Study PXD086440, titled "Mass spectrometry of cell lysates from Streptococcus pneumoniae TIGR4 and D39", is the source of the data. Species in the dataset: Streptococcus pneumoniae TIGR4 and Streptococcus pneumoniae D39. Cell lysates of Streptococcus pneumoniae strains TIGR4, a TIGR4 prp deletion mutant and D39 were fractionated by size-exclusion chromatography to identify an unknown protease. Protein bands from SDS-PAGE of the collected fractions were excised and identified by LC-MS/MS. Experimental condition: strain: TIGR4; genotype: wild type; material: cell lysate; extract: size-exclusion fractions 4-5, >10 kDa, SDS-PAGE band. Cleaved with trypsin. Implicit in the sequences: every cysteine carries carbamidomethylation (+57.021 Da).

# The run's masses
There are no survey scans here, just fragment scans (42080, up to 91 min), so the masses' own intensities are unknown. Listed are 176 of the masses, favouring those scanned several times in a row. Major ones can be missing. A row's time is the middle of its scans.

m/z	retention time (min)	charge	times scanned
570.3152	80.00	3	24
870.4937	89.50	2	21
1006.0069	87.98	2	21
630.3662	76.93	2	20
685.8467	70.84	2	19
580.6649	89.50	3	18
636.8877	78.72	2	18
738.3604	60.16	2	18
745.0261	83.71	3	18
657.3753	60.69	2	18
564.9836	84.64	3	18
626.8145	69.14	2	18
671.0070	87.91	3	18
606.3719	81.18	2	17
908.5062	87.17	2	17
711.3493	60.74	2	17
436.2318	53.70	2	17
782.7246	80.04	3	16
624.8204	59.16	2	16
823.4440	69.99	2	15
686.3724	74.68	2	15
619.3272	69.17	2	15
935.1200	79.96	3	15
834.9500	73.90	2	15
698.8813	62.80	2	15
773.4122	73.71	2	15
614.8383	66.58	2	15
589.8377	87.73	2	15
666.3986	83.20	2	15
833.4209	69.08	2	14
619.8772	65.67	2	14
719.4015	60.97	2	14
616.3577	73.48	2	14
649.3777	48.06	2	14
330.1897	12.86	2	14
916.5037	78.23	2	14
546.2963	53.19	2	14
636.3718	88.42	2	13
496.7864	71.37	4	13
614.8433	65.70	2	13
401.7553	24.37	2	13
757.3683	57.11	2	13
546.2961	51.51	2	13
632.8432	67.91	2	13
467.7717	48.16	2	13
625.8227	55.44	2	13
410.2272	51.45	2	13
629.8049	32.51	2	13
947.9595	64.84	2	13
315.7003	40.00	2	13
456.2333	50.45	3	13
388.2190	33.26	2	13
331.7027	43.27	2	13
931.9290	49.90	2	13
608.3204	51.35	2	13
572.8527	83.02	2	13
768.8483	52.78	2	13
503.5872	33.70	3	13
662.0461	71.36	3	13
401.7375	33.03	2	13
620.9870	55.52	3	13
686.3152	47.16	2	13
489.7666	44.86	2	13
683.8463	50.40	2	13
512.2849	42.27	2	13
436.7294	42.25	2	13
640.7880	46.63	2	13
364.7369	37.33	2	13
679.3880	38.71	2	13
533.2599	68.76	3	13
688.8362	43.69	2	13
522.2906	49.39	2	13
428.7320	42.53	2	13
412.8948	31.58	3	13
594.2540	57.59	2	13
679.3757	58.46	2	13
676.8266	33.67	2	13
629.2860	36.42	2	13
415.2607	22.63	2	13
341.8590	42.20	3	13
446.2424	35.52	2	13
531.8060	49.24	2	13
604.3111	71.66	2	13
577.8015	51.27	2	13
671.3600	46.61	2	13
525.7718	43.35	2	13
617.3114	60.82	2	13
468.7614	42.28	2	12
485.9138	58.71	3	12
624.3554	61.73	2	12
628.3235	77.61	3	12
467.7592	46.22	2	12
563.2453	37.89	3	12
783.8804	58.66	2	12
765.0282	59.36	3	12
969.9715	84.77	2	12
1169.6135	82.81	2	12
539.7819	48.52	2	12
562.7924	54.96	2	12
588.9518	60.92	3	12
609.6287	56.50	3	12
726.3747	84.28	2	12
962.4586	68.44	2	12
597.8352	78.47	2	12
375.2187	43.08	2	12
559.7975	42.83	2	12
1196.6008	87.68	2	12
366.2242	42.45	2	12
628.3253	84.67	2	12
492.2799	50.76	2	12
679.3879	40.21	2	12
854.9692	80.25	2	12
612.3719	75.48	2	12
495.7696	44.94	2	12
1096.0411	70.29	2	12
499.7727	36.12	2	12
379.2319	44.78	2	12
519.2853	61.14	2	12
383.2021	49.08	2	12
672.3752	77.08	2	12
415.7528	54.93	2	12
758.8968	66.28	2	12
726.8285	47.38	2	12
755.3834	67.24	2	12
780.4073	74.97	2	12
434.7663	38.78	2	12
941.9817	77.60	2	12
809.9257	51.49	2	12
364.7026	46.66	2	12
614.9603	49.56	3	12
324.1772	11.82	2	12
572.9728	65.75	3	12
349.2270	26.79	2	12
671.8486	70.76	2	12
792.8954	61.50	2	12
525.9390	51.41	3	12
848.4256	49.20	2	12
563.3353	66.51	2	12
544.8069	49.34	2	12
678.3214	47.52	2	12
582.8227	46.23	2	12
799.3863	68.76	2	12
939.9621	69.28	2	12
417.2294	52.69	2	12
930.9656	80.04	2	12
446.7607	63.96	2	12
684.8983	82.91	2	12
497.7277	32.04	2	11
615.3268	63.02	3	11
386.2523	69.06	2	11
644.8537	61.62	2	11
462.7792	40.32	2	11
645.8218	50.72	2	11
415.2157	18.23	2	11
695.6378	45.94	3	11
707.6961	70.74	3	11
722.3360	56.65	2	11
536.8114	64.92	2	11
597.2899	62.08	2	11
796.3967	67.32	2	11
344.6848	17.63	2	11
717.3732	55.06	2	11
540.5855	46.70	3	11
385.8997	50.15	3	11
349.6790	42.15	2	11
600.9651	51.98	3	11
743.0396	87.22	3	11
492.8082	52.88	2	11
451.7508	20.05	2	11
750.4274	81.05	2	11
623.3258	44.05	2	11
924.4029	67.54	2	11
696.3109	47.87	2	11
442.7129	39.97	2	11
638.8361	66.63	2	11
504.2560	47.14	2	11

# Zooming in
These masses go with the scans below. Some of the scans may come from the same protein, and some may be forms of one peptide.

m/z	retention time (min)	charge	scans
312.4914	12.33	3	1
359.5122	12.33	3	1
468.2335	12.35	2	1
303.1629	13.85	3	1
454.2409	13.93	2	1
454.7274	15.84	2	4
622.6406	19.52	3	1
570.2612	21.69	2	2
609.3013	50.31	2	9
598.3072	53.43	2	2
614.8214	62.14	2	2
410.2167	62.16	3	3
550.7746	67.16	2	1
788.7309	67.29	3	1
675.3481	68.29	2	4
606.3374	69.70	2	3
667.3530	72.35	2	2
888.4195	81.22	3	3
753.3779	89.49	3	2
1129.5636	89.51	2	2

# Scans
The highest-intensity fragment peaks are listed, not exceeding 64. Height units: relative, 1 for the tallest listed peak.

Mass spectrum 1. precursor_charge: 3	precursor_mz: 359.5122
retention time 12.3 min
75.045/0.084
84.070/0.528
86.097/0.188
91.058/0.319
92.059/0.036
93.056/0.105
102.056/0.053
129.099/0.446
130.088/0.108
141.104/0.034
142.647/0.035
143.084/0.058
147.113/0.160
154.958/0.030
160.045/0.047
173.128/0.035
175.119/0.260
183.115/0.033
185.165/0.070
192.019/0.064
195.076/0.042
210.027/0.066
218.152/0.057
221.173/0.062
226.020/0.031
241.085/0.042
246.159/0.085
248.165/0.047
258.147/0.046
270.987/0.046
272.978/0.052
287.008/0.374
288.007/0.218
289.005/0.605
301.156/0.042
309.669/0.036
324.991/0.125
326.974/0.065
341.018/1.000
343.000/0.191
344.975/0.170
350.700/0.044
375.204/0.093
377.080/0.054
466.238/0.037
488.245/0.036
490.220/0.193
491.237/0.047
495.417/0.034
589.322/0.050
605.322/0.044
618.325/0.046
Candidate: EEVTKDEAR - 0.90
From: Threonine--tRNA ligase (thrS, Q04JD7)
Peak identities: a1 = 102.056, y1 = 175.119, b2-H2O = 241.085, y2 = 246.159, y5-NH3(2+) = 301.156, y5(2+) = 309.669, y3 = 375.204, y4 = 490.220, y5 = 618.325

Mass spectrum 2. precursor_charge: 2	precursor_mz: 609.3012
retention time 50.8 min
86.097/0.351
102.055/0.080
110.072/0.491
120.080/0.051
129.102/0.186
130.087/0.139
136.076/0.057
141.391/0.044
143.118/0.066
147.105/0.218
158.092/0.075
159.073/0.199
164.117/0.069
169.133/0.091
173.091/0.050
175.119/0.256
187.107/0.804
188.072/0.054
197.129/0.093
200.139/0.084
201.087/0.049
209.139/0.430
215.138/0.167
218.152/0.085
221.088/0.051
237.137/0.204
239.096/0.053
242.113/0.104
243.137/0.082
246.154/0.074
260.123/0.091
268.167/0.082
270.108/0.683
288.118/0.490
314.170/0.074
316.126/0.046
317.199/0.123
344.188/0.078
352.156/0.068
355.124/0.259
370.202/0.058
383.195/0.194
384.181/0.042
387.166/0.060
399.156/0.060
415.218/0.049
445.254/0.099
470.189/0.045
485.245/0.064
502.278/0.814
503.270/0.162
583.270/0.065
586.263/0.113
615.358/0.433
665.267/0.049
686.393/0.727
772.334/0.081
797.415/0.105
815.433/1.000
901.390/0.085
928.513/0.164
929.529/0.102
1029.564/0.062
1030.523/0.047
Candidate: HVDYAWEVAK - 0.99
From: Threonine--tRNA ligase (thrS, Q04JD7)
Peak identities: immonium E = 102.055, immonium H = 110.072, y1-H2O = 129.102, y1-NH3 = 130.087, immonium Y = 136.076, y2-H2O = 200.139, a2 = 209.139, y2 = 218.152, b2 = 237.137, b3 = 352.156, b5 = 586.263, b6 = 772.334, b7 = 901.390
Likely also present: DATIEALGQAAR, 2+, precursor 608.32. Ions: y1 = 175.119, b3 = 288.118, y4 = 445.254, y5 = 502.278, y6 = 615.358, y7 = 686.393

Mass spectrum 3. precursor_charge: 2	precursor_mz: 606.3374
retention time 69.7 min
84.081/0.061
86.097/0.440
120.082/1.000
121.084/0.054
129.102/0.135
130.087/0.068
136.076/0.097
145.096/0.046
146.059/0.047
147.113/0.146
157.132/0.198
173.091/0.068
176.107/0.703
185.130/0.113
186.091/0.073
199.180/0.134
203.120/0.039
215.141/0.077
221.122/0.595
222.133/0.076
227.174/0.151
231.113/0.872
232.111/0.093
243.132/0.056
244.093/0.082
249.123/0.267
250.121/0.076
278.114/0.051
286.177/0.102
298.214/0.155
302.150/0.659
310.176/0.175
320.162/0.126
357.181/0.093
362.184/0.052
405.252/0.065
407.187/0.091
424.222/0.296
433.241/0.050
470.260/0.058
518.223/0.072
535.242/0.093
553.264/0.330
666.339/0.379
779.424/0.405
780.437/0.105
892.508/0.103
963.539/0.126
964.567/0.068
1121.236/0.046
Candidate: FTAILIENYK - 0.99
From: Threonine--tRNA ligase (thrS, Q04JD7)
Peak identities: immonium K-NH3 = 84.081, immonium L/I = 86.097, immonium F = 120.082, immonium F+i = 121.084, y1-H2O = 129.102, y1-NH3 = 130.087, immonium Y = 136.076, internal TA-CO = 145.096, y1 = 147.113, internal AI-CO = 157.132, internal TA = 173.091, internal AI = 185.130, internal IL-CO = 199.180, internal IE-CO = 215.141, internal IL = 227.174, b2-H2O = 231.113, internal IE = 243.132, internal EN = 244.093, b2 = 249.123, internal NY = 278.114, internal TAI = 286.177, internal AIL = 298.214, b3-H2O = 302.150, y2 = 310.176, b3 = 320.162, a4 = 405.252, y3-NH3 = 407.187, y3 = 424.222, b4 = 433.241, internal LIEN = 470.260, y4-H2O = 535.242, y4 = 553.264, y5 = 666.339, y6 = 779.424, y7 = 892.508, y8 = 963.539

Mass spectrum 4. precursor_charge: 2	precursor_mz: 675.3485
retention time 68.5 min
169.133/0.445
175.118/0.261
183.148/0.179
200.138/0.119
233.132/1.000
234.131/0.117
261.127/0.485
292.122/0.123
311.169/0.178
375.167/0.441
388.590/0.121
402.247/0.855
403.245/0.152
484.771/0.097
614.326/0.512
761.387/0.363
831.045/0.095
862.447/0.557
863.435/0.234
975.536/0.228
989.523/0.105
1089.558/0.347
Candidate: M(+15.99)INITFPDGAVR - 0.99
From: Threonine--tRNA ligase (thrS, Q04JD7)
Peak identities: y1 = 175.118, a2 = 233.132, b2 = 261.127, b3 = 375.167, y4 = 402.247, y6 = 614.326, y7 = 761.387, y8 = 862.447, y9 = 975.536, y10 = 1089.558

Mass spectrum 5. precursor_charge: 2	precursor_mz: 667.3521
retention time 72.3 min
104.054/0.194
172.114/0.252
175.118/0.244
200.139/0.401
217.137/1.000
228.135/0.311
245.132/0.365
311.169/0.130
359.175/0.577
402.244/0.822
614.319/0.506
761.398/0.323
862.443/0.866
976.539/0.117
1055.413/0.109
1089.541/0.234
Compared with scan 4, this peptide measures about 15.99 Da lighter. Recurring here: scan 4's y1, y4, y6, y7 and y8. Shifted by that mass: that scan's b2 to 245.132, b3 to 359.175.
Candidate: MINITFPDGAVR - 0.99
From: Threonine--tRNA ligase (thrS, Q04JD7)
Peak identities: immonium M = 104.054, y1 = 175.118, internal IN-CO = 200.139, a2 = 217.137, internal IN = 228.135, b2 = 245.132, b3 = 359.175, y4 = 402.244, y6 = 614.319, y7 = 761.398, y8 = 862.443

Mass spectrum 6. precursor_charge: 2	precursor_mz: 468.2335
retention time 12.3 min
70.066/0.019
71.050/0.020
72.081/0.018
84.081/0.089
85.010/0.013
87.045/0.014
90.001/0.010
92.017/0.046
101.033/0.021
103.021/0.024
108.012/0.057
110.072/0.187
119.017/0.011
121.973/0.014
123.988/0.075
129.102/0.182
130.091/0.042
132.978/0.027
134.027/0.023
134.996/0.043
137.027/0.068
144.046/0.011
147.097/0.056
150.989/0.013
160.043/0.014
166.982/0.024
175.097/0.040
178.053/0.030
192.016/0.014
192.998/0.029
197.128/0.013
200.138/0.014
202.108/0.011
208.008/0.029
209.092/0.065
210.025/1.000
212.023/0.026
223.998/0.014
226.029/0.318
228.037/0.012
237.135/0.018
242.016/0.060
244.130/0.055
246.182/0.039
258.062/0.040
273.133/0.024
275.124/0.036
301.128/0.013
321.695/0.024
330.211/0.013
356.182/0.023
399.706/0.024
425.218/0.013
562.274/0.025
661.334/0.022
Candidate: HHVHSYR - 0.90
From: Threonine--tRNA ligase (thrS, Q04JD7)
Peak identities: immonium V = 72.081, immonium H = 110.072, b2 = 275.124, b3-H2O = 356.182, y6(2+) = 399.706, y3 = 425.218, y4 = 562.274, y5 = 661.334

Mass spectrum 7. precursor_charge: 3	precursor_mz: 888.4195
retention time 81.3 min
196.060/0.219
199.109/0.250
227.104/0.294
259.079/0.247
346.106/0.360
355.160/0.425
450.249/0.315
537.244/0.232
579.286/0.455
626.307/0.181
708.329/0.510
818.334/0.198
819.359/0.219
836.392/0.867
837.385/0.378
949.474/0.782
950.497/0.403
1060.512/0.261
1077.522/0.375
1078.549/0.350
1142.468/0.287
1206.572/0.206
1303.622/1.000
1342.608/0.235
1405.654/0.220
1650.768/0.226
Candidate: EM(+15.99)SLNDGHLFVTPEQIQEEFQR - 0.90
From: Threonine--tRNA ligase (thrS, Q04JD7)
Peak identities: internal TP = 199.109, internal PE = 227.104, b2-H2O = 259.079, b3-H2O = 346.106, internal PEQ = 355.160, y3 = 450.249, y4 = 579.286, y5 = 708.329, y6-NH3 = 819.359, y6 = 836.392, y7 = 949.474, y8-NH3 = 1060.512, y8 = 1077.522, y9 = 1206.572, y10 = 1303.622, b12-H2O = 1342.608, b15-CH4SO = 1650.768

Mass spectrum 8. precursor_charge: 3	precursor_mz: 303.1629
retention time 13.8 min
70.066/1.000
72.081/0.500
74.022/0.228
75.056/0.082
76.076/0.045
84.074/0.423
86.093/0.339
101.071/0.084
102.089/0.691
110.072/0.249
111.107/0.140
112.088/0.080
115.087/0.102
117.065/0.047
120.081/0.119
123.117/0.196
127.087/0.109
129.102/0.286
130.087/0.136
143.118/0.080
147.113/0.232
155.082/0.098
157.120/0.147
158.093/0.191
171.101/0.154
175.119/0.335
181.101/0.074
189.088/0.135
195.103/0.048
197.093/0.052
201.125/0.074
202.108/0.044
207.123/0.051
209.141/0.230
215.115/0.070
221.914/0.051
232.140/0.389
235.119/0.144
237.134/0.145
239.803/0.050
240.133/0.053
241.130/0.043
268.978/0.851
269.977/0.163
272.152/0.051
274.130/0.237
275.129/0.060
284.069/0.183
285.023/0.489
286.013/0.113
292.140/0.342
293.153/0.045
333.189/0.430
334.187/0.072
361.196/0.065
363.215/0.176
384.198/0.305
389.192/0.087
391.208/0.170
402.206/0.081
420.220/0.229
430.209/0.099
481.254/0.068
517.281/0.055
Candidate: GPHVPSTGR - 0.99
From: Threonine--tRNA ligase (thrS, Q04JD7)
Peak identities: immonium P = 70.066, immonium V = 72.081, immonium H = 110.072, immonium R-NH3 = 112.088, a2 = 127.087, b2 = 155.082, y1-NH3 = 158.093, y1 = 175.119, y2-NH3 = 215.115, y2 = 232.140, b3-H2O = 274.130, b3 = 292.140, y3 = 333.189, internal PHV = 334.187, a4 = 363.215, b4 = 391.208, y4-H2O = 402.206, y4 = 420.220

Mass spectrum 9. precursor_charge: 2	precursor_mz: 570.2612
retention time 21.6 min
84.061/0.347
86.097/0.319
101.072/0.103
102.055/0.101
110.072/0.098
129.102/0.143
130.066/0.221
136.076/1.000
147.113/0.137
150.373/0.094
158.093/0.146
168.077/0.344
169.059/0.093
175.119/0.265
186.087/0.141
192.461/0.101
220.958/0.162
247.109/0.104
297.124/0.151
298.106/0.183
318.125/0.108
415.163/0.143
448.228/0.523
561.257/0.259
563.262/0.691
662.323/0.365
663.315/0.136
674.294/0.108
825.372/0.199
Candidate: QGEYVDLCR - 0.99
From: Threonine--tRNA ligase (thrS, Q04JD7)
Peak identities: immonium L/I = 86.097, a1 = 101.072, immonium E = 102.055, immonium Y = 136.076, a2 = 158.093, b2-H2O = 168.077, b2-NH3 = 169.059, y1 = 175.119, b2 = 186.087, b3-H2O = 297.124, b3-NH3 = 298.106, y2-NH3 = 318.125, y3 = 448.228, precursor-H2O(2+) = 561.257, y4 = 563.262, y5 = 662.323

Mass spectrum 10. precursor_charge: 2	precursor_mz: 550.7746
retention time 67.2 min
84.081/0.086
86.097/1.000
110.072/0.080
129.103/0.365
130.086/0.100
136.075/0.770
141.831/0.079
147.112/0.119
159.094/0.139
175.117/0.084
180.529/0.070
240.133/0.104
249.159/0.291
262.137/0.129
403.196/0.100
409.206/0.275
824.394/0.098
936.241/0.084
Candidate: IYGTAWFDK - 0.98
From: Threonine--tRNA ligase (thrS, Q04JD7)
Peak identities: immonium K-NH3 = 84.081, immonium L/I = 86.097, y1-H2O = 129.103, y1-NH3 = 130.086, immonium Y = 136.075, y1 = 147.112, immonium W = 159.094, a2 = 249.159, y2 = 262.137, y3 = 409.206, y7 = 824.394

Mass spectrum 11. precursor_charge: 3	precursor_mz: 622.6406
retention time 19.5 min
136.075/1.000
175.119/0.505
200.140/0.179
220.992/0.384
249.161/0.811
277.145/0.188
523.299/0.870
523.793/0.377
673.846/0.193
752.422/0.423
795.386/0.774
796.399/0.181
Candidate: YIGADGEDHRPVMIHR - 0.90
From: Threonine--tRNA ligase (thrS, Q04JD7)
Peak identities: immonium Y = 136.075, y1 = 175.119, a2 = 249.161, y8(2+) = 523.299, y11(2+) = 673.846, y6 = 752.422, y14(2+) = 795.386

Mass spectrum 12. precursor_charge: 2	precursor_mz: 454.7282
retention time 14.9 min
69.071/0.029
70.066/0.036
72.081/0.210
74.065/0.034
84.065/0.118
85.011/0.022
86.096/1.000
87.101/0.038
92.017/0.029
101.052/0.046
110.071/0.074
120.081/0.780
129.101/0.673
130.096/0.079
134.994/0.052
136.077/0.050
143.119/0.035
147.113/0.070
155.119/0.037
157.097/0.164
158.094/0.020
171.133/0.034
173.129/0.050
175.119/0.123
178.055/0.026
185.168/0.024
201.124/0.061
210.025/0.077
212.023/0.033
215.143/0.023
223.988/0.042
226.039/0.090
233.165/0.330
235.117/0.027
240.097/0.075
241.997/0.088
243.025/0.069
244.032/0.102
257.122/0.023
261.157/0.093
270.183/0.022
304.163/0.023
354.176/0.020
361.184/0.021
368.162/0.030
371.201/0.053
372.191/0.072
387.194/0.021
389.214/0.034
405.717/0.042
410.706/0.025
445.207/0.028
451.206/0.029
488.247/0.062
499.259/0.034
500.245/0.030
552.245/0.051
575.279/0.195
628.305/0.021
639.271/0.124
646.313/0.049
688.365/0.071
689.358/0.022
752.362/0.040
Candidate: GVISTM(+15.99)ER - 0.99
From: Threonine--tRNA ligase (thrS, Q04JD7)
Peak identities: immonium V = 72.081, immonium L/I = 86.096, immonium L/I+i = 87.101, a2 = 129.101, b2 = 157.097, y1-NH3 = 158.094, internal IS-CO = 173.129, y1 = 175.119, internal IS = 201.124, b3 = 270.183, y2 = 304.163, y4-CH4SO = 488.247, y4 = 552.245, y5-CH4SO = 575.279, y5 = 639.271, y6-CH4SO = 688.365, y6 = 752.362

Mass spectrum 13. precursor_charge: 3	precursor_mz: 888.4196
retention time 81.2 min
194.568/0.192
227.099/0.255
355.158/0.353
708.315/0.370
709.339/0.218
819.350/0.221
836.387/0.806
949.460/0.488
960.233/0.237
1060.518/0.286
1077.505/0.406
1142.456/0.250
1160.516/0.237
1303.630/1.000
Same precursor as scan 7 and at about the same time. Recurring here: that scan's y6, y7 and y10.
Candidate: EM(+15.99)SLNDGHLFVTPEQIQEEFQR - 0.60
From: Threonine--tRNA ligase (thrS, Q04JD7), if the peptide is right
Peak identities: internal PEQ = 355.158, y6-NH3 = 819.350, y6 = 836.387, y7 = 949.460, y8-NH3 = 1060.518, b10 = 1160.516, y10 = 1303.630

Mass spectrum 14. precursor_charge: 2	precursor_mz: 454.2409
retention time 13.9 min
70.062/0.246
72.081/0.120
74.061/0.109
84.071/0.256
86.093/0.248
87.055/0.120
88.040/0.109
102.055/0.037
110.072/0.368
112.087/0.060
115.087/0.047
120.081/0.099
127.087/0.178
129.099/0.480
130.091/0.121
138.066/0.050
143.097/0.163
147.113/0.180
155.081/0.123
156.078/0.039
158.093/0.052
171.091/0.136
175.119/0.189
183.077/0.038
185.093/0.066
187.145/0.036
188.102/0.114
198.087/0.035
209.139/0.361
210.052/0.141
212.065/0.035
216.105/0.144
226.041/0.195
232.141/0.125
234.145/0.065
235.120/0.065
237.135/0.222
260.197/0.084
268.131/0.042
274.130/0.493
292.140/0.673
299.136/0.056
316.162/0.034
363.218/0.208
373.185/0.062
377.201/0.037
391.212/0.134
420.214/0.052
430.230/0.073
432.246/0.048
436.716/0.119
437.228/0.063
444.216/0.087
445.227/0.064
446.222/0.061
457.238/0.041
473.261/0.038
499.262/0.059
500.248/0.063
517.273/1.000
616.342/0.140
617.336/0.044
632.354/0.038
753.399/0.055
Same neutral mass as scan 8, at another charge and at about the same time. Shared peaks include that scan's b2, b3, b4, y1, y2 and y4.
Candidate: GPHVPSTGR - 0.99
From: Threonine--tRNA ligase (thrS, Q04JD7)
Peak identities: immonium V = 72.081, immonium T = 74.061, immonium H = 110.072, immonium R-NH3 = 112.087, a2 = 127.087, b2 = 155.081, y1-NH3 = 158.093, y1 = 175.119, internal PS = 185.093, internal HV-CO = 209.139, y2 = 232.141, internal PH = 235.120, internal HV = 237.135, b3-H2O = 274.130, b3 = 292.140, y3-NH3 = 316.162, y7(2+) = 377.201, b4 = 391.212, y4 = 420.214, y5-H2O = 499.262, y5-NH3 = 500.248, y5 = 517.273, y6 = 616.342, y7 = 753.399

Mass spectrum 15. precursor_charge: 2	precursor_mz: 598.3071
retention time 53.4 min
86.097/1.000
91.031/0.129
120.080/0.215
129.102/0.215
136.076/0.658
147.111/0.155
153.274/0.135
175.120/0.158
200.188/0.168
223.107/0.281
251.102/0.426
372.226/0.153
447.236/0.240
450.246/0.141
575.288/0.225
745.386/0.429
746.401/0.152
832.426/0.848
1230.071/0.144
Candidate: YSISGLQGGTGR - 0.99
From: ABC transporter, substrate-binding protein (SP_1826, A0A0H2URL4)
Peak identities: immonium L/I = 86.097, immonium Y = 136.076, y1 = 175.120, a2 = 223.107, b2 = 251.102, y5 = 447.236, y6 = 575.288, y8 = 745.386, y9 = 832.426

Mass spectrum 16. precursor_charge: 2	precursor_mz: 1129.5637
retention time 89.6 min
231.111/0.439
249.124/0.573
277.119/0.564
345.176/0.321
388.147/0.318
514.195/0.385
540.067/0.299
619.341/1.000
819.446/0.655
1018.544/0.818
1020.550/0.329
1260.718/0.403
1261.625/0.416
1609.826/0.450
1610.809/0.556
Candidate: EFESGVTTFEIAQSISNSLAK - 0.90
From: Threonine--tRNA ligase (thrS, Q04JD7)
Peak identities: a2 = 249.124, b2 = 277.119, internal SGVT = 345.176, b3-H2O = 388.147, y6 = 619.341, y8 = 819.446, y10 = 1018.544, y15 = 1609.826

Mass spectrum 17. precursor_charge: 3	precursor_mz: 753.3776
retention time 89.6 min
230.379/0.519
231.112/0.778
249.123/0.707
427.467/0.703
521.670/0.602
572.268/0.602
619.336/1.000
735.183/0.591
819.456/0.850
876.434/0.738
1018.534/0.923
The same neutral mass as scan 16, at another charge and at about the same time. The peaks in common include that scan's y6, y8 and y10.
Candidate: EFESGVTTFEIAQSISNSLAK - 0.60
From: Threonine--tRNA ligase (thrS, Q04JD7), if the peptide is right
Peak identities: a2 = 249.123, y6 = 619.336, y8 = 819.456, y10 = 1018.534

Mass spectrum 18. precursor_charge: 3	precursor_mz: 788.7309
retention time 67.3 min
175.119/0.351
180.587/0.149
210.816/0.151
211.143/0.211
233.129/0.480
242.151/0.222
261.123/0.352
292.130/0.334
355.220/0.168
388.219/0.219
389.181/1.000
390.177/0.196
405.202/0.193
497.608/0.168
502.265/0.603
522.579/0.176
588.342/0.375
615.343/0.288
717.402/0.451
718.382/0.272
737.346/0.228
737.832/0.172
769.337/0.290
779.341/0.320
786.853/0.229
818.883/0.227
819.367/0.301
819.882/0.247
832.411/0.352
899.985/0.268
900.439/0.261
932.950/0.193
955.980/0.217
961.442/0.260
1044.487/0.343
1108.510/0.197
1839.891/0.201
Candidate: IPYQLIVGDKEM(+15.99)EDETVNVR - 0.99
From: Threonine--tRNA ligase (thrS, Q04JD7)
Peak identities: y1 = 175.119, b2 = 211.143, internal PYQ = 389.181, b4 = 502.265, y5 = 588.342, b5 = 615.343, y6 = 717.402, y13(2+) = 769.337, y14(2+) = 818.883, y7 = 832.411, y8 = 961.442, y9-CH4SO = 1044.487, y9 = 1108.510

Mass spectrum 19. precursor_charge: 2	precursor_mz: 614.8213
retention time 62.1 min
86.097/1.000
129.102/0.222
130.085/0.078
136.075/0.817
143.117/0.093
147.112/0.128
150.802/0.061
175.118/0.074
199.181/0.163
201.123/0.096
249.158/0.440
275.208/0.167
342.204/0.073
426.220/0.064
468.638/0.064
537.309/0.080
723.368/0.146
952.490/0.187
Relative to scan 10, the neutral mass is about 128.09 Da heavier. Recurring here: scan 10's y1. Moved by the same mass: scan 10's y3 to 537.309 (y4 here), y7 to 952.490 (y8 here).
Candidate: IYGTAWFDKK - 0.99
From: Threonine--tRNA ligase (thrS, Q04JD7)
Peak identities: immonium L/I = 86.097, y1-H2O = 129.102, y1-NH3 = 130.085, immonium Y = 136.075, y1 = 147.112, a2 = 249.158, y2 = 275.208, y4 = 537.309, y5 = 723.368, y8 = 952.490

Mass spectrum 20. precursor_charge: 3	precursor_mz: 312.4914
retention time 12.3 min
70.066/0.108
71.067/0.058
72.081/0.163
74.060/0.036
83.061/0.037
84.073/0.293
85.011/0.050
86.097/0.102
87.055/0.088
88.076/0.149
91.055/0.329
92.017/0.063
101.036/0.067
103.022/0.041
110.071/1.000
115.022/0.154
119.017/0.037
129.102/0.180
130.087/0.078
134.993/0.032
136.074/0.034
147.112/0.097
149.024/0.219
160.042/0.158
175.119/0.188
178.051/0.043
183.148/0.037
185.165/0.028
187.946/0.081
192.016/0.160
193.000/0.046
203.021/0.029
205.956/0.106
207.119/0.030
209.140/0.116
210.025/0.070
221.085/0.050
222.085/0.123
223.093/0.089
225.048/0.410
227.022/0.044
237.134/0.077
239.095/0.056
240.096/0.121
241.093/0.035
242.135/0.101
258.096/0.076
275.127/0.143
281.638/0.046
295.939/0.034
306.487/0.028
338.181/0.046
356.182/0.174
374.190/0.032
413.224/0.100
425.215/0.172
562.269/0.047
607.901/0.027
Same neutral mass as scan 6, at another charge and at about the same time. Shared peaks include scan 6's b2, y3 and y4.
Candidate: HHVHSYR - 0.99
From: Threonine--tRNA ligase (thrS, Q04JD7)
Peak identities: immonium V = 72.081, immonium H = 110.071, immonium Y = 136.074, y1 = 175.119, b2 = 275.127, y4(2+) = 281.638, precursor-H2O(3+) = 306.487, y2 = 338.181, b3-H2O = 356.182, b3 = 374.190, y3 = 425.215, y4 = 562.269

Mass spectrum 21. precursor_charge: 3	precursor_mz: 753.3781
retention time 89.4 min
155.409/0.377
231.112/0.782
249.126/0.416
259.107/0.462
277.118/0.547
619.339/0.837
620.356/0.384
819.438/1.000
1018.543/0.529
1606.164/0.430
Same neutral mass as scan 16, in a different charge state and at about the same time. The peaks in common include that scan's b2, y6 and y10.
Candidate: EFESGVTTFEIAQSISNSLAK - 0.60
From: Threonine--tRNA ligase (thrS, Q04JD7), if the peptide is right
Peak identities: a2 = 249.126, b2-H2O = 259.107, b2 = 277.118, y6 = 619.339, y10 = 1018.543

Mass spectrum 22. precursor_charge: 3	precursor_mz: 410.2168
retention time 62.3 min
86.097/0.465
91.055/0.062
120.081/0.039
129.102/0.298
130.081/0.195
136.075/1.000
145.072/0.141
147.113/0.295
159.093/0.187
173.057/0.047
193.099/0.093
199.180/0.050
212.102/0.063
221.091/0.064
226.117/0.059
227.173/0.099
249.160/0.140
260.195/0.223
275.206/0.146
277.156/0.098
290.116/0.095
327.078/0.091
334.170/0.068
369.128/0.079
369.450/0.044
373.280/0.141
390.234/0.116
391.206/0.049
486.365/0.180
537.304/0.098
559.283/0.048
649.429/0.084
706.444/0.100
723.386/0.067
The same neutral mass as scan 19, at another charge and at about the same time. Shared peaks include scan 19's y1, y2 and y4.
Candidate: IYGTAWFDKK - 0.99
From: Threonine--tRNA ligase (thrS, Q04JD7)
Peak identities: immonium L/I = 86.097, immonium F = 120.081, y1-H2O = 129.102, immonium Y = 136.075, y1 = 147.113, immonium W = 159.093, internal YG-CO = 193.099, internal YG = 221.091, a2 = 249.160, y2 = 275.206, b2 = 277.156, y3 = 390.234, y4 = 537.304, y5 = 723.386

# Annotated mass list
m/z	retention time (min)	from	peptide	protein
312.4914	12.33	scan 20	HHVHSYR	thrS
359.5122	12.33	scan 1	EEVTKDEAR	thrS
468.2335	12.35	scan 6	HHVHSYR	thrS
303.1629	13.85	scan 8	GPHVPSTGR	thrS
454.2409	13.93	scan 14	GPHVPSTGR	thrS
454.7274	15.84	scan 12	GVISTM(+15.99)ER	thrS
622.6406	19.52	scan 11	YIGADGEDHRPVMIHR	thrS
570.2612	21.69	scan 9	QGEYVDLCR	thrS
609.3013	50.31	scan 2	HVDYAWEVAK	thrS
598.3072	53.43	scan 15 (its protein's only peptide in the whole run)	YSISGLQGGTGR	ABC transporter, substrate-binding protein (A0A0H2URL4) (rests on one peptide)
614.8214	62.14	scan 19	IYGTAWFDKK	thrS
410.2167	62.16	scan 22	IYGTAWFDKK	thrS
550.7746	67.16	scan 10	IYGTAWFDK	thrS
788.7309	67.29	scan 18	IPYQLIVGDKEM(+15.99)EDETVNVR	thrS
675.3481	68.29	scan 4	M(+15.99)INITFPDGAVR	thrS
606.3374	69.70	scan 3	FTAILIENYK	thrS
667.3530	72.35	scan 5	MINITFPDGAVR	thrS
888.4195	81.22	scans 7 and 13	EM(+15.99)SLNDGHLFVTPEQIQEEFQR	thrS
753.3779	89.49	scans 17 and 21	EFESGVTTFEIAQSISNSLAK (uncertain)	thrS, if the peptide is right
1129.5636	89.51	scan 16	EFESGVTTFEIAQSISNSLAK	thrS

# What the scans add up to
- Scans 1, 2, 3, 4, 5, 6, 7, 8, 9, 10, 11, 12, 14, 16, 18, 19, 20 and 22: 14 peptides of Threonine--tRNA ligase (thrS, Q04JD7). These scans cover residues 1-33, 138-146, 174-191, 217-226, 345-351, 380-401, 503-536, 558-567 and 597-616 of its 647 residues. Scans 13, 17 and 21 may belong here too.